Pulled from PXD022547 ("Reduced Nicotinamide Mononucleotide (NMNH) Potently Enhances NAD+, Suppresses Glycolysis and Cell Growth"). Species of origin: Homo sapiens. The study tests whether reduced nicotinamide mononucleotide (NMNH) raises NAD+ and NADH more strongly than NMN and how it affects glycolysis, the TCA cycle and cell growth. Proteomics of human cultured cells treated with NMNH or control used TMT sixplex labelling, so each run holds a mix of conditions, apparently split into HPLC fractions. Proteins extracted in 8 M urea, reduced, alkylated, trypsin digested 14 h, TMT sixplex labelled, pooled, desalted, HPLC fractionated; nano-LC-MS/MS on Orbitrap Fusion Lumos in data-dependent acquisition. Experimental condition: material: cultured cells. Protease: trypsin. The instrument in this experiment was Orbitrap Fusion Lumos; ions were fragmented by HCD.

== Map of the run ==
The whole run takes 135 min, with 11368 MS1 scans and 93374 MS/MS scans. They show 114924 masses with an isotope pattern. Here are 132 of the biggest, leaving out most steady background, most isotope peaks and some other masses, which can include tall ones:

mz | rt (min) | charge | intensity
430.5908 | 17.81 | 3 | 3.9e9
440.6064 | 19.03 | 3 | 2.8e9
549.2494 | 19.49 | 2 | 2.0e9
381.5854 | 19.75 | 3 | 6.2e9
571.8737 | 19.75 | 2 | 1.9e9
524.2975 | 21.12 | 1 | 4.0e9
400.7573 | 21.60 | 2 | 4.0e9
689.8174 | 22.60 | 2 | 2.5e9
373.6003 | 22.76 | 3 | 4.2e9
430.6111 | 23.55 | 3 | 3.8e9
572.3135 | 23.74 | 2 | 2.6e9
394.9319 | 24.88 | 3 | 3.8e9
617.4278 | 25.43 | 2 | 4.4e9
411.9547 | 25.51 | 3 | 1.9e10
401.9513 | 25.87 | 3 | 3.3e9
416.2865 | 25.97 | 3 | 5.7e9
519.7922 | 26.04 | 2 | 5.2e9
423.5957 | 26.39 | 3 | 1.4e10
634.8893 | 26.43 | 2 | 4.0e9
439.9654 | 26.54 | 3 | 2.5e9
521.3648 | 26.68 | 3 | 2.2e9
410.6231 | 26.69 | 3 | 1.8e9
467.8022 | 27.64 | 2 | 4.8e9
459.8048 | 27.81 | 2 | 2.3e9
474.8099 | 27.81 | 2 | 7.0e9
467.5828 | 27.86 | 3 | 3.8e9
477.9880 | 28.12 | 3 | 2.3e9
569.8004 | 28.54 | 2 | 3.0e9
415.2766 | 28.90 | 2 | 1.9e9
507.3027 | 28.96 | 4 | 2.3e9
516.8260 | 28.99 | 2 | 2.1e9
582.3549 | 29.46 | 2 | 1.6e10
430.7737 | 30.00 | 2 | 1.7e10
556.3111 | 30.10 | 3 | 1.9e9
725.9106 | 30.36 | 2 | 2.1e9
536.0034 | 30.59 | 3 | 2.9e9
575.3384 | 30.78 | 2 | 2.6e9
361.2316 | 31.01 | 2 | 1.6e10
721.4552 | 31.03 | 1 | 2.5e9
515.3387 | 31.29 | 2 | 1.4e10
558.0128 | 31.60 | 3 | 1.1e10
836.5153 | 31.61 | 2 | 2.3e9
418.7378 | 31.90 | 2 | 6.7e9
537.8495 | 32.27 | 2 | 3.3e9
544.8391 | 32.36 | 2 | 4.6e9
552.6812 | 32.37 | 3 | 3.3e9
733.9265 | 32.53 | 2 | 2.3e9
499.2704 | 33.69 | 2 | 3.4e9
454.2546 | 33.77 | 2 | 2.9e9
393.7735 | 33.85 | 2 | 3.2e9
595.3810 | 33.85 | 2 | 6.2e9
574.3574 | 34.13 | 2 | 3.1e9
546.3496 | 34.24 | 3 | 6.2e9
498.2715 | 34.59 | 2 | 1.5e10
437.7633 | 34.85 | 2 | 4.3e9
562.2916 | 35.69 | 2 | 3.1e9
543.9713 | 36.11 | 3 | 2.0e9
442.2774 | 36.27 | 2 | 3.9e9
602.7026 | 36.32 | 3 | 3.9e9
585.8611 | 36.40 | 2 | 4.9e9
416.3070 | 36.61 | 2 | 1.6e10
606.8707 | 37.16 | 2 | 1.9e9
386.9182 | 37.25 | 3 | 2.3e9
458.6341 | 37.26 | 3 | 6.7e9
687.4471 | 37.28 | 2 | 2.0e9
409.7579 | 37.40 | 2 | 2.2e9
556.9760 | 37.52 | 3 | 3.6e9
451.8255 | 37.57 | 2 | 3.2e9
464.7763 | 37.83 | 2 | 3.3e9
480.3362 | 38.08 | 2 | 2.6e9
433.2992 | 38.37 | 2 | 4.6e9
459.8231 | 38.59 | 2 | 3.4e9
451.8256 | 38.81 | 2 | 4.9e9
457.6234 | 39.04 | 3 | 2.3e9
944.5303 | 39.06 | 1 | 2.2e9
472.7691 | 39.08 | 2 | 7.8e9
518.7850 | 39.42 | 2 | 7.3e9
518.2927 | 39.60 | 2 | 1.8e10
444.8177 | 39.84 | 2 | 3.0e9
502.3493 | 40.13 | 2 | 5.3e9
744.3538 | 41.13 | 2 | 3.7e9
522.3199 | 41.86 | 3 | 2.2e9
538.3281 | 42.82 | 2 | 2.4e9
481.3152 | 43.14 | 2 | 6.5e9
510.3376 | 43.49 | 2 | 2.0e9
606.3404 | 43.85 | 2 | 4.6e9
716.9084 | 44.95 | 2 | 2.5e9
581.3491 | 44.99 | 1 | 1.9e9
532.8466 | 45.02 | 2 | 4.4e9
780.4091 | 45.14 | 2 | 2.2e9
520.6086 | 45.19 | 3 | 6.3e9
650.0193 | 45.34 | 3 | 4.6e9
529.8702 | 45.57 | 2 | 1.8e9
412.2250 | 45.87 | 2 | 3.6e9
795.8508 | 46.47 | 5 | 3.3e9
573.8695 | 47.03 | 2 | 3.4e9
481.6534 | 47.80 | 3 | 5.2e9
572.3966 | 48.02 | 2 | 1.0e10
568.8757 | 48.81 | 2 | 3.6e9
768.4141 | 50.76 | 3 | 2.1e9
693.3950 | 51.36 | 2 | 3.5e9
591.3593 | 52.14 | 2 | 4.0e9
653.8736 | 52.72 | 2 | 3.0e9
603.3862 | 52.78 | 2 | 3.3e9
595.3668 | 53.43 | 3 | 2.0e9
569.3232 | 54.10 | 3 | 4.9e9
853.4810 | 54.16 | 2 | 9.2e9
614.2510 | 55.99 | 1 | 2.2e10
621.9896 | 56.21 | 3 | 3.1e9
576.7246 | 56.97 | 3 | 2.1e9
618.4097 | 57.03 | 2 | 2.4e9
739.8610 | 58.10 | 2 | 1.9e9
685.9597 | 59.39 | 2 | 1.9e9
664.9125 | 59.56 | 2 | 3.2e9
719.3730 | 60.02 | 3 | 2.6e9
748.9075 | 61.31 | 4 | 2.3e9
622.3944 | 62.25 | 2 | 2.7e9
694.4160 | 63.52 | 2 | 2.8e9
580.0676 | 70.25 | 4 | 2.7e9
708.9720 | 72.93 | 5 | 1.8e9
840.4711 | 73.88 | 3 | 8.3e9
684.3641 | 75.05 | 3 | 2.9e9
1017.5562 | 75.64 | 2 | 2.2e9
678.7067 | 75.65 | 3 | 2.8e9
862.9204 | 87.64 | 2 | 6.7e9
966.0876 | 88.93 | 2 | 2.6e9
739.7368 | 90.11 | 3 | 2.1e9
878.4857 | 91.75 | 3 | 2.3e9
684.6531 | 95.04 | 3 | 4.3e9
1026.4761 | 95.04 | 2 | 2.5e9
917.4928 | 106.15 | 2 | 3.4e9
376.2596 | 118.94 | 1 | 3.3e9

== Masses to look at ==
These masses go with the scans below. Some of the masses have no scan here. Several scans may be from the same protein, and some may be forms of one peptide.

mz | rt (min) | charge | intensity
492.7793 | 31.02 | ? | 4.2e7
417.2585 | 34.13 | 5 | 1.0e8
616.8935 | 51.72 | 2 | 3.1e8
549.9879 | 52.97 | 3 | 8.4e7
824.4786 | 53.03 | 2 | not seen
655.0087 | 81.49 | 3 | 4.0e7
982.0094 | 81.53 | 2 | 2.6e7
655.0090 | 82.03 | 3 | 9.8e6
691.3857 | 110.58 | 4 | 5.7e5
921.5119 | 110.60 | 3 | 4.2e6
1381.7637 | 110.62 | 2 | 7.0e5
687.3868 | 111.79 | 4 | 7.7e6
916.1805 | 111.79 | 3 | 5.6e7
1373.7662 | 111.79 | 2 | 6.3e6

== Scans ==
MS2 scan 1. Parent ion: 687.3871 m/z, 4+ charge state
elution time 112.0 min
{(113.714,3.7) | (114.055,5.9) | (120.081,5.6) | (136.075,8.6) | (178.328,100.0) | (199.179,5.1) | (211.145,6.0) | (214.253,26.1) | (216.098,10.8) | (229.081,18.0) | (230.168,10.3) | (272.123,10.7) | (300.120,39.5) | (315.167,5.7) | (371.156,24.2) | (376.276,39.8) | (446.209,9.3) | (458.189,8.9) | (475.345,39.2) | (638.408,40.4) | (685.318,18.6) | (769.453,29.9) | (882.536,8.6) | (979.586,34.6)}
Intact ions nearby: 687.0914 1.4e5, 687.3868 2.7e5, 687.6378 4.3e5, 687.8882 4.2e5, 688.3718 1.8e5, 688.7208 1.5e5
Proposed peptide: [Acetyl]-ADAASQVLLGSGLTILSQPLMYVK[TMT6plex]
ID confidence: 0.99
Protein: Mitochondrial carrier homolog 2 (MTCH2, Q9Y6C9)
Peak assignments: [(114.055, "b1"), (136.075, "Imm-Y"), (211.145, "internal PL"), (216.098, "internal SQ"), (229.081, "b2"), (230.168, "tag ion"), (272.123, "a3"), (300.120, "b3"), (315.167, "internal SQV"), (371.156, "b4"), (376.276, "y1"), (458.189, "b5"), (475.345, "y2"), (638.408, "y3"), (685.318, "b7"), (769.453, "y4"), (882.536, "y5"), (979.586, "y6")]

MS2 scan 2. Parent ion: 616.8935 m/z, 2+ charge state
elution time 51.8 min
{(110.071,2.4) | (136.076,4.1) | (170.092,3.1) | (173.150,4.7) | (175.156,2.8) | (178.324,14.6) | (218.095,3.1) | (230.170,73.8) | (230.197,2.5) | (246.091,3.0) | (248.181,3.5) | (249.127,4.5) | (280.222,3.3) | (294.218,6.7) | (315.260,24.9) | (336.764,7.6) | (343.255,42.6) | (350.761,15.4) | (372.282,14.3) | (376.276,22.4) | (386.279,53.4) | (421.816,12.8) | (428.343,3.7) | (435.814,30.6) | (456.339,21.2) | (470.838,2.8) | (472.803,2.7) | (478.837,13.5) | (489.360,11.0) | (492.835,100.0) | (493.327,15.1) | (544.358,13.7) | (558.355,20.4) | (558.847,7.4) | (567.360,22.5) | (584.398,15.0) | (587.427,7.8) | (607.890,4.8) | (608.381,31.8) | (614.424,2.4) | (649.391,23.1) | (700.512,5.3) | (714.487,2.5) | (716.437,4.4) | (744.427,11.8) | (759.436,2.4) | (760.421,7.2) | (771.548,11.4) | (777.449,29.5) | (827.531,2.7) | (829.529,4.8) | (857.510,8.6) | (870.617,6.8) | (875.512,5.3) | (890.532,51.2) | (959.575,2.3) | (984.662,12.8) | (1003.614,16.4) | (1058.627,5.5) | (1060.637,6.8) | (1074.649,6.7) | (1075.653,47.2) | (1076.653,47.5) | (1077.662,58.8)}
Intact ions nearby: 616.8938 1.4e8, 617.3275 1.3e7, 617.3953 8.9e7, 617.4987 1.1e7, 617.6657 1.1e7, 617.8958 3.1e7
Proposed peptide: [TMT6plex]-LLC[Carbamidomethyl]GAIK[TMT6plex]
ID confidence: 0.75
Protein: Flavin-containing monooxygenase 2 (FMO2, Q99518), if the peptide is right
Peak assignments: [(230.170, "tag ion"), (315.260, "a1"), (343.255, "b1"), (376.276, "y1"), (428.343, "a2"), (456.339, "b2"), (489.360, "y2"), (607.890, "p-H2O++"), (608.381, "p-NH3++"), (716.437, "a5"), (744.427, "b5"), (760.421, "y5-NH3"), (777.449, "y5"), (857.510, "b6"), (890.532, "y6")]

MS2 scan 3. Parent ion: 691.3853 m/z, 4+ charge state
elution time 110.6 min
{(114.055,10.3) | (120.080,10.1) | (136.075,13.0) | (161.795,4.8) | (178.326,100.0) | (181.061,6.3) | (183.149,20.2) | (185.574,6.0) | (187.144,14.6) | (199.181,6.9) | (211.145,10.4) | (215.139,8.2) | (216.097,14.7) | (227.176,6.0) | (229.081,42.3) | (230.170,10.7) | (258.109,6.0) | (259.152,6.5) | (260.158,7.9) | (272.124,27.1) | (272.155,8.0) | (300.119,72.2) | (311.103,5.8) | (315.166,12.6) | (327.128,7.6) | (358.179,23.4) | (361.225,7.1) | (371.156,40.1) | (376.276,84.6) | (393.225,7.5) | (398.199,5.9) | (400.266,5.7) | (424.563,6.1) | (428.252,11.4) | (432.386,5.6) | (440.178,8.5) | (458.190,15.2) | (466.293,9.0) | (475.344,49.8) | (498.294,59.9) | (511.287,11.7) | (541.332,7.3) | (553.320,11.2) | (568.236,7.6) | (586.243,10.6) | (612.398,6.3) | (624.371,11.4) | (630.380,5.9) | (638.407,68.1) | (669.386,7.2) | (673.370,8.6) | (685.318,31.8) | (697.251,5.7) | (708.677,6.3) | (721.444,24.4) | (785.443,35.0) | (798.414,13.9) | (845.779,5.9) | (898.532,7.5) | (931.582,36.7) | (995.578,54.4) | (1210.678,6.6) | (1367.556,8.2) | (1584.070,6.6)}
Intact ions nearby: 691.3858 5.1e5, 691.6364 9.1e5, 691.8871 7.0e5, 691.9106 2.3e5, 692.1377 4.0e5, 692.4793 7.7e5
Relative to scan 1, the neutral mass is about 15.99 Da heavier. Shared peaks include that scan's b2, b3, b4, b5, b7, y1, y2 and y3. Moved by the same mass: scan 1's y4 to 785.443, y5 to 898.532, y6 to 995.578.
Proposed peptide: [Acetyl]-ADAASQVLLGSGLTILSQPLM[Oxidation]YVK[TMT6plex]
ID confidence: 0.99
Protein: Mitochondrial carrier homolog 2 (MTCH2, Q9Y6C9)
Peak assignments: [(114.055, "b1"), (136.075, "Imm-Y"), (183.149, "internal PL-CO"), (187.144, "internal LT-CO"), (199.181, "internal LL-CO"), (211.145, "internal PL"), (215.139, "internal LT"), (216.097, "internal SQ"), (227.176, "internal LL"), (229.081, "b2"), (230.170, "tag ion"), (258.109, "internal DAA"), (272.124, "a3"), (300.119, "b3"), (311.103, "internal M[Oxidation]Y"), (315.166, "internal SQV"), (358.179, "internal PLM[Oxidation]"), (361.225, "y4-CH4SO++"), (371.156, "b4"), (376.276, "y1"), (393.225, "y4++"), (428.252, "internal SQVL"), (440.178, "b5-H2O"), (458.190, "b5"), (466.293, "y6-CH4SO++"), (475.344, "y2"), (498.294, "y6++"), (568.236, "b6-H2O"), (586.243, "b6"), (638.407, "y3"), (685.318, "b7"), (721.444, "y4-CH4SO"), (785.443, "y4"), (898.532, "y5"), (931.582, "y6-CH4SO"), (995.578, "y6"), (1210.678, "y8")]

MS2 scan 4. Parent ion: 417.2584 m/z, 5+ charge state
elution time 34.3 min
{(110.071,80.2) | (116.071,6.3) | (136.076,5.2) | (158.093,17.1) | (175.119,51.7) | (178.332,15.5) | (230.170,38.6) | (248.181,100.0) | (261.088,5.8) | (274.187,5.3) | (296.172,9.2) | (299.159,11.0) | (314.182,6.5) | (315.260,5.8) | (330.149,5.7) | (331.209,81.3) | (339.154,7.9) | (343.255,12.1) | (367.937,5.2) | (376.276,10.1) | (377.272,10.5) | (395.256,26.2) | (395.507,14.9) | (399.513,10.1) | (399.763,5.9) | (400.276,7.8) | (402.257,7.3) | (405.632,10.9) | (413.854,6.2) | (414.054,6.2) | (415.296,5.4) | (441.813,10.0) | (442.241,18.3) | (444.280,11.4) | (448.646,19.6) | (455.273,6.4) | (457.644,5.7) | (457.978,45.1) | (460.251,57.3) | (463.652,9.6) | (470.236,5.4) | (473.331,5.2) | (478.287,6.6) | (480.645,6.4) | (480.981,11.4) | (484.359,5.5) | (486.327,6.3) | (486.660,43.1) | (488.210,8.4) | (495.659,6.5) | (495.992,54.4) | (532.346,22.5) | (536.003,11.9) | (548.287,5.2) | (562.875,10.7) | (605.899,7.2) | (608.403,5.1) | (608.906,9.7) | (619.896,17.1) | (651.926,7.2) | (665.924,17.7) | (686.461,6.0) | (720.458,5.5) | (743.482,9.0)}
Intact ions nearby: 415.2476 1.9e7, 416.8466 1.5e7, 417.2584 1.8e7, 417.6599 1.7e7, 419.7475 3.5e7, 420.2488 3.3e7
Proposed peptide: unidentified

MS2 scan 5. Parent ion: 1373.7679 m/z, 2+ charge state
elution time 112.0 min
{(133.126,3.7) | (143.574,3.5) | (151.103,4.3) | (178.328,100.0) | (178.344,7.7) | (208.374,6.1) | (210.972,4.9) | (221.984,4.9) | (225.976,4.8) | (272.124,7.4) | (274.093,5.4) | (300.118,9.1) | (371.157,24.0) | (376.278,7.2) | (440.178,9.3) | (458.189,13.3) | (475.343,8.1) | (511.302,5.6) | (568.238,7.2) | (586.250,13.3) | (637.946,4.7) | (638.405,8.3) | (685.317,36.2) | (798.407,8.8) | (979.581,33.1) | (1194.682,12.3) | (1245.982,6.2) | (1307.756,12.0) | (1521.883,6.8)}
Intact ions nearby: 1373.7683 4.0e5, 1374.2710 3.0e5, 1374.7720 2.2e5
The same neutral mass as scan 1, at another charge and at about the same time. Recurring here: scan 1's b3, b4, b5, b7, y1, y2, y3 and y6.
Proposed peptide: [Acetyl]-ADAASQVLLGSGLTILSQPLMYVK[TMT6plex]
ID confidence: 0.99
Protein: Mitochondrial carrier homolog 2 (MTCH2, Q9Y6C9)
Peak assignments: [(272.124, "a3"), (300.118, "b3"), (371.157, "b4"), (376.278, "y1"), (440.178, "b5-H2O"), (458.189, "b5"), (475.343, "y2"), (568.238, "b6-H2O"), (586.250, "b6"), (638.405, "y3"), (685.317, "b7"), (798.407, "b8"), (979.581, "y6"), (1194.682, "y8"), (1307.756, "y9"), (1521.883, "y11")]

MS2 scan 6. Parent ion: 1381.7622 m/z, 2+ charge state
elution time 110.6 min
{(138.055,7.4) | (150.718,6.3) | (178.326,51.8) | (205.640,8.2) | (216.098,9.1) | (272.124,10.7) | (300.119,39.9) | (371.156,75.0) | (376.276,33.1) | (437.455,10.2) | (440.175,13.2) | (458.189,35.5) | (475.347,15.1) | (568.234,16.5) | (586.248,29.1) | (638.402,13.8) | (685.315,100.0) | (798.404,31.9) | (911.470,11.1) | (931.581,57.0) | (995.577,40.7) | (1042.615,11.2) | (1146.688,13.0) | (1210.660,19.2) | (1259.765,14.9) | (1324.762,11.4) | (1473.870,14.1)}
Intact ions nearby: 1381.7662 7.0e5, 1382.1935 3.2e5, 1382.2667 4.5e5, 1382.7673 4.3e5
The same neutral mass as scan 3, at another charge and at about the same time. Shared peaks include scan 3's b5, b6, b7, y1, y2, y3, y6 and y8.
Proposed peptide: [Acetyl]-ADAASQVLLGSGLTILSQPLM[Oxidation]YVK[TMT6plex]
ID confidence: 0.99
Protein: Mitochondrial carrier homolog 2 (MTCH2, Q9Y6C9)
Peak assignments: [(216.098, "internal SQ"), (272.124, "a3"), (300.119, "b3"), (371.156, "b4"), (376.276, "y1"), (440.175, "b5-H2O"), (458.189, "b5"), (475.347, "y2"), (568.234, "b6-H2O"), (586.248, "b6"), (638.402, "y3"), (685.315, "b7"), (798.404, "b8"), (931.581, "y6-CH4SO"), (995.577, "y6"), (1210.660, "y8")]

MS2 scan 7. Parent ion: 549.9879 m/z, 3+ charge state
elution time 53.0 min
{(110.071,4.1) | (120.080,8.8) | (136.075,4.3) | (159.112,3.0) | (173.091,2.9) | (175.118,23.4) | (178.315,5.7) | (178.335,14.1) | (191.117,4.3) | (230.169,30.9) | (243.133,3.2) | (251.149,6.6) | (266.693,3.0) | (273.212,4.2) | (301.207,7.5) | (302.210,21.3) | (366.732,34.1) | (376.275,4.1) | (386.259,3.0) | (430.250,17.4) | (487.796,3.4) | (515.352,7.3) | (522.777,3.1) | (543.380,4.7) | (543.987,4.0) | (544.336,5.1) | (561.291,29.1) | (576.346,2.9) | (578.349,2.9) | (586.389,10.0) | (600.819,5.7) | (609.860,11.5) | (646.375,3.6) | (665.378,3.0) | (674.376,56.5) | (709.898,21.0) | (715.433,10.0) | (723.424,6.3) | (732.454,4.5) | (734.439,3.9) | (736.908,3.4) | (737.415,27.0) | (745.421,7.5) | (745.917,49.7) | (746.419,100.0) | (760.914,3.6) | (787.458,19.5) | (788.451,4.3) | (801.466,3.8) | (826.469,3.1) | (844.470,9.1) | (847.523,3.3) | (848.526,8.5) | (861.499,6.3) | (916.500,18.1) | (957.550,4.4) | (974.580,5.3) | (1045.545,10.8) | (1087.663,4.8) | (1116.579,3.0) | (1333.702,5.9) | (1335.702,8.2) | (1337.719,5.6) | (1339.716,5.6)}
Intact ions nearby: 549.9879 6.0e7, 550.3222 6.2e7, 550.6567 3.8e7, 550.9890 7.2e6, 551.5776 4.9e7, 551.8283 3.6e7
Proposed peptide: [TMT6plex]-AEMLLEEAK[TMT6plex]R
ID confidence: 0.99
Protein: Laminin subunit beta-1 (LAMB1, P07942)
Peak assignments: [(175.118, "y1"), (230.169, "tag ion"), (243.133, "internal LE"), (266.693, "y2++"), (273.212, "a1"), (301.207, "b1"), (302.210, "y3++"), (366.732, "y4++"), (430.250, "b2"), (487.796, "y6++"), (515.352, "y2-NH3"), (543.987, "p-H2O+++"), (544.336, "y7++"), (561.291, "b3"), (586.389, "y3-NH3"), (609.860, "y8++"), (646.375, "a4"), (665.378, "y9-H2O++"), (674.376, "b4"), (715.433, "y4-NH3"), (732.454, "y4"), (737.415, "b9++"), (787.458, "b5"), (844.470, "y5-NH3"), (861.499, "y5"), (916.500, "b6"), (957.550, "y6-NH3"), (974.580, "y6"), (1045.545, "b7"), (1087.663, "y7"), (1116.579, "b8")]

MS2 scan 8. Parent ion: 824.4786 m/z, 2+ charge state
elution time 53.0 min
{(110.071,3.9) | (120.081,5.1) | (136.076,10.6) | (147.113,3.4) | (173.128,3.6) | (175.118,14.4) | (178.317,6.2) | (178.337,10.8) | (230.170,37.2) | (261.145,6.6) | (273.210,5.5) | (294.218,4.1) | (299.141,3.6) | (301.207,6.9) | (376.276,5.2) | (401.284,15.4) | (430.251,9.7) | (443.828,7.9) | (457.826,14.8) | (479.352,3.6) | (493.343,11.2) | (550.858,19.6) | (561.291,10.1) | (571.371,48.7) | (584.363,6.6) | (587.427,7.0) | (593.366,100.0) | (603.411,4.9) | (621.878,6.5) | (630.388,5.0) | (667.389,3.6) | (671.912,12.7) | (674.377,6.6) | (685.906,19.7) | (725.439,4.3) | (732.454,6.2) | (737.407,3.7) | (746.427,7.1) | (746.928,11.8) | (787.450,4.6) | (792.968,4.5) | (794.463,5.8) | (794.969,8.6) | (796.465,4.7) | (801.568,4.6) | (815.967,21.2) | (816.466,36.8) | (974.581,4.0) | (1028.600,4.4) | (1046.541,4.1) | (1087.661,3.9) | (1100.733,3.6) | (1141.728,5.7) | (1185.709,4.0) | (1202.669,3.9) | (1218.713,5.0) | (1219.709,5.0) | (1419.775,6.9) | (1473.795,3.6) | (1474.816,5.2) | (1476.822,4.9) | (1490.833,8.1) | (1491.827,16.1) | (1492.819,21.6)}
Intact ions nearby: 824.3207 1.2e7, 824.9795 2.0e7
Same neutral mass as scan 7, in a different charge state and at about the same time. Shared peaks include that scan's b2, b3, b4, b5, y1, y4, y6 and y7.
Proposed peptide: [TMT6plex]-AEMLLEEAK[TMT6plex]R
ID confidence: 0.99
Protein: Laminin subunit beta-1 (LAMB1, P07942)
Peak assignments: [(175.118, "y1"), (230.170, "tag ion"), (273.210, "a1"), (301.207, "b1"), (430.251, "b2"), (561.291, "b3"), (603.411, "y3"), (674.377, "b4"), (732.454, "y4"), (787.450, "b5"), (815.967, "p-NH3++"), (816.466, "p-NH3++ isotope"), (974.581, "y6"), (1087.661, "y7"), (1218.713, "y8"), (1219.709, "y8 isotope")]

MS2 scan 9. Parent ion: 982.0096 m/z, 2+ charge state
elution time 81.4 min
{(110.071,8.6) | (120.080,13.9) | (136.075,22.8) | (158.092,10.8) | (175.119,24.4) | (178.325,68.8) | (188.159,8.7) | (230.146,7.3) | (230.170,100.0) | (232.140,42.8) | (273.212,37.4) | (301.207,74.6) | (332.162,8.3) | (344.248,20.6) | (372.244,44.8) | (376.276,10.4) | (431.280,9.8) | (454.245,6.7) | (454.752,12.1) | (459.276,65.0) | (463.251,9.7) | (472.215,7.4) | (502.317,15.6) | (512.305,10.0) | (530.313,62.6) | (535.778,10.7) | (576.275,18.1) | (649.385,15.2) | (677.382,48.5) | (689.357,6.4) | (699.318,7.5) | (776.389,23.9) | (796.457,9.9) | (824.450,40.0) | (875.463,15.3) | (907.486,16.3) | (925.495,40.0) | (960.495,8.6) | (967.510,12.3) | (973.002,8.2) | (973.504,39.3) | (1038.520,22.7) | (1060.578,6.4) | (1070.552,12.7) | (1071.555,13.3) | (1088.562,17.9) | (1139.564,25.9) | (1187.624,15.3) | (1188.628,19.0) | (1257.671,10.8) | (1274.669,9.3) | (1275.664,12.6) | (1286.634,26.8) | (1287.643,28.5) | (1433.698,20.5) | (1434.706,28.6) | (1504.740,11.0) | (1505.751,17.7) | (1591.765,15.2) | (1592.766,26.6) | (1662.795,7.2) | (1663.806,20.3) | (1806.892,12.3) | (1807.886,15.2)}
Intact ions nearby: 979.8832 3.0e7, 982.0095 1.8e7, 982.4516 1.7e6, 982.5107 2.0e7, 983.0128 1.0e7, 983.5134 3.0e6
Proposed peptide: [TMT6plex]-AASAFFTYVSLSQEGR
ID confidence: 0.99
Protein: Cytosolic acyl coenzyme A thioester hydrolase (ACOT7, O00154)
Peak assignments: [(120.080, "Imm-F"), (136.075, "Imm-Y"), (158.092, "y1-NH3"), (175.119, "y1"), (230.170, "tag ion"), (232.140, "y2"), (273.212, "a1"), (301.207, "b1"), (344.248, "a2"), (372.244, "b2"), (431.280, "a3"), (459.276, "b3"), (463.251, "internal YVSL"), (472.215, "y4-NH3"), (502.317, "a4"), (512.305, "b4-H2O"), (530.313, "b4"), (576.275, "y5"), (649.385, "a5"), (677.382, "b5"), (689.357, "y6"), (776.389, "y7"), (796.457, "a6"), (824.450, "b6"), (875.463, "y8"), (907.486, "b7-H2O"), (925.495, "b7"), (973.002, "p-H2O++"), (1038.520, "y9"), (1070.552, "b8-H2O"), (1071.555, "b8-H2O isotope"), (1088.562, "b8"), (1139.564, "y10"), (1187.624, "b9"), (1188.628, "b9 isotope"), (1274.669, "b10"), (1275.664, "b10 isotope"), (1286.634, "y11"), (1287.643, "y11 isotope"), (1433.698, "y12"), (1434.706, "y12 isotope"), (1504.740, "y13"), (1505.751, "y13 isotope"), (1591.765, "y14"), (1592.766, "y14 isotope")]

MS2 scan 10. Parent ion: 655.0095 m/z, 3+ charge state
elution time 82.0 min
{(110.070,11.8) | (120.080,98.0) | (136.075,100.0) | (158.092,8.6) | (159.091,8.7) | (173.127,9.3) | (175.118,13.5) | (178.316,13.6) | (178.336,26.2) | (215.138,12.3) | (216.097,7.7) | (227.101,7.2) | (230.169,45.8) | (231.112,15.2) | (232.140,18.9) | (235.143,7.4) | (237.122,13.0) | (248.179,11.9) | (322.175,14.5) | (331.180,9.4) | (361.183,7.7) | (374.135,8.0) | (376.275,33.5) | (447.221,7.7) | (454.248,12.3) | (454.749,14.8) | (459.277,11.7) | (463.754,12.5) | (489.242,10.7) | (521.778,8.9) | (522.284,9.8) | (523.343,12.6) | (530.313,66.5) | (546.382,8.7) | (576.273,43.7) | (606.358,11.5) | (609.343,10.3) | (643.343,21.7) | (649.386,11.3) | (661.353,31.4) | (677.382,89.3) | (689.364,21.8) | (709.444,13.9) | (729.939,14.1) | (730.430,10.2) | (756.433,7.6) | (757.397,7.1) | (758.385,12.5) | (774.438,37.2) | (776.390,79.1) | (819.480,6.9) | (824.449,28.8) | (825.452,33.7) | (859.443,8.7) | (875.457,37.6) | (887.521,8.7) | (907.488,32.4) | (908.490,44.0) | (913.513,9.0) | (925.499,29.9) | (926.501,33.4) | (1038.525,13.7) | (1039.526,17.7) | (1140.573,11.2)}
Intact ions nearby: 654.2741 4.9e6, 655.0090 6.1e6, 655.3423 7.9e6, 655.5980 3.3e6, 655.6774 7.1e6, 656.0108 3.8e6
Same neutral mass as scan 9, at another charge. The peaks in common include that scan's b7, y1, y2, y5, y6, y7, y8 and y9.
Proposed peptide: [TMT6plex]-AASAFFTYVSLSQEGR
ID confidence: 0.99
Protein: Cytosolic acyl coenzyme A thioester hydrolase (ACOT7, O00154)
Peak assignments: [(120.080, "Imm-F"), (136.075, "Imm-Y"), (158.092, "y1-NH3"), (175.118, "y1"), (216.097, "internal SQ"), (230.169, "tag ion"), (232.140, "y2"), (361.183, "y3"), (459.277, "b3"), (489.242, "y4"), (530.313, "b4"), (576.273, "y5"), (649.386, "a5"), (677.382, "b5"), (689.364, "y6"), (758.385, "y7-H2O"), (776.390, "y7"), (824.449, "b6"), (875.457, "y8"), (907.488, "b7-H2O"), (925.499, "b7"), (926.501, "b7 isotope"), (1038.525, "y9"), (1039.526, "y9 isotope")]

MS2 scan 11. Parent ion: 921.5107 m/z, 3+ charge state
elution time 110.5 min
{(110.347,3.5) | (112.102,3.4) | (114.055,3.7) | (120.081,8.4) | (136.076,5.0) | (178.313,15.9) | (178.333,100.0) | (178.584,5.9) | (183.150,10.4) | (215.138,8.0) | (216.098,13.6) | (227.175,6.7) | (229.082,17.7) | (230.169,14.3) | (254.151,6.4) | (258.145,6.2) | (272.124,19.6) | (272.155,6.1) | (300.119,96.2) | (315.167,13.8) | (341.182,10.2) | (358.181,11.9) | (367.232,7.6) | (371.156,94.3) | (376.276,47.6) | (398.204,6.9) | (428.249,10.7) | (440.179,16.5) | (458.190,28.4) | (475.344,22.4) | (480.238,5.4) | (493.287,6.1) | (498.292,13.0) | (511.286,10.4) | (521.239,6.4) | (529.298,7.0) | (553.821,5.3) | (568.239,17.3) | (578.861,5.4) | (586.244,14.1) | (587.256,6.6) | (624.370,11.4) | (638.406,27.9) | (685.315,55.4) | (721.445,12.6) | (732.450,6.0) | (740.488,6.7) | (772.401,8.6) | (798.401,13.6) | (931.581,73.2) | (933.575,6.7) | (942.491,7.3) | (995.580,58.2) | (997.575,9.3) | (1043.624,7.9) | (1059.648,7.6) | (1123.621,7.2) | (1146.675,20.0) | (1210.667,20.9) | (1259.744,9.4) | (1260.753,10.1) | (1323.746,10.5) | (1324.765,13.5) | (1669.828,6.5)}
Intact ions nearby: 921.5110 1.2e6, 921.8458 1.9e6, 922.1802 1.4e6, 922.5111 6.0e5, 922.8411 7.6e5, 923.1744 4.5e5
Same neutral mass as scan 6, in a different charge state and at about the same time. The peaks in common include scan 6's b6, b7, b8, y1, y2, y3, y6 and y8.
Proposed peptide: [Acetyl]-ADAASQVLLGSGLTILSQPLM[Oxidation]YVK[TMT6plex]
ID confidence: 0.99
Protein: Mitochondrial carrier homolog 2 (MTCH2, Q9Y6C9)
Peak assignments: [(114.055, "b1"), (136.076, "Imm-Y"), (215.138, "internal LT"), (216.098, "internal SQ"), (227.175, "internal LL"), (229.082, "b2"), (230.169, "tag ion"), (258.145, "internal LGS"), (272.124, "a3"), (300.119, "b3"), (315.167, "internal SQV"), (358.181, "internal PLM[Oxidation]"), (371.156, "b4"), (376.276, "y1"), (428.249, "internal SQVL"), (440.179, "b5-H2O"), (458.190, "b5"), (475.344, "y2"), (498.292, "y6++"), (521.239, "internal PLM[Oxidation]Y"), (568.239, "b6-H2O"), (586.244, "b6"), (638.406, "y3"), (685.315, "b7"), (721.445, "y4-CH4SO"), (798.401, "b8"), (931.581, "y6-CH4SO"), (995.580, "y6"), (1146.675, "y8-CH4SO"), (1210.667, "y8"), (1323.746, "y9")]

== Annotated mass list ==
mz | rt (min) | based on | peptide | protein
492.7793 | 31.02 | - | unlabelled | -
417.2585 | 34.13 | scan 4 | unlabelled | -
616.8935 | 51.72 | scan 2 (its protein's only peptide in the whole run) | [TMT6plex]-LLC[Carbamidomethyl]GAIK[TMT6plex] (uncertain) | FMO2, if the peptide is right (rests on one peptide)
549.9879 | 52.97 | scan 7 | [TMT6plex]-AEMLLEEAK[TMT6plex]R | LAMB1
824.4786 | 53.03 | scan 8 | [TMT6plex]-AEMLLEEAK[TMT6plex]R | LAMB1
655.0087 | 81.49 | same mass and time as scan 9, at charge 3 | [TMT6plex]-AASAFFTYVSLSQEGR | ACOT7
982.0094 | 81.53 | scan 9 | [TMT6plex]-AASAFFTYVSLSQEGR | ACOT7
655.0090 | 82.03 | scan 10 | [TMT6plex]-AASAFFTYVSLSQEGR | ACOT7
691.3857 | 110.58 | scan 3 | [Acetyl]-ADAASQVLLGSGLTILSQPLM[Oxidation]YVK[TMT6plex] | MTCH2
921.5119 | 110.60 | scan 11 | [Acetyl]-ADAASQVLLGSGLTILSQPLM[Oxidation]YVK[TMT6plex] | MTCH2
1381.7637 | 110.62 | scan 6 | [Acetyl]-ADAASQVLLGSGLTILSQPLM[Oxidation]YVK[TMT6plex] | MTCH2
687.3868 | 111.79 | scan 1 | [Acetyl]-ADAASQVLLGSGLTILSQPLMYVK[TMT6plex] | MTCH2
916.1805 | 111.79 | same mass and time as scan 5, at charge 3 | [Acetyl]-ADAASQVLLGSGLTILSQPLMYVK[TMT6plex] | MTCH2
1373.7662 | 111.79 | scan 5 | [Acetyl]-ADAASQVLLGSGLTILSQPLMYVK[TMT6plex] | MTCH2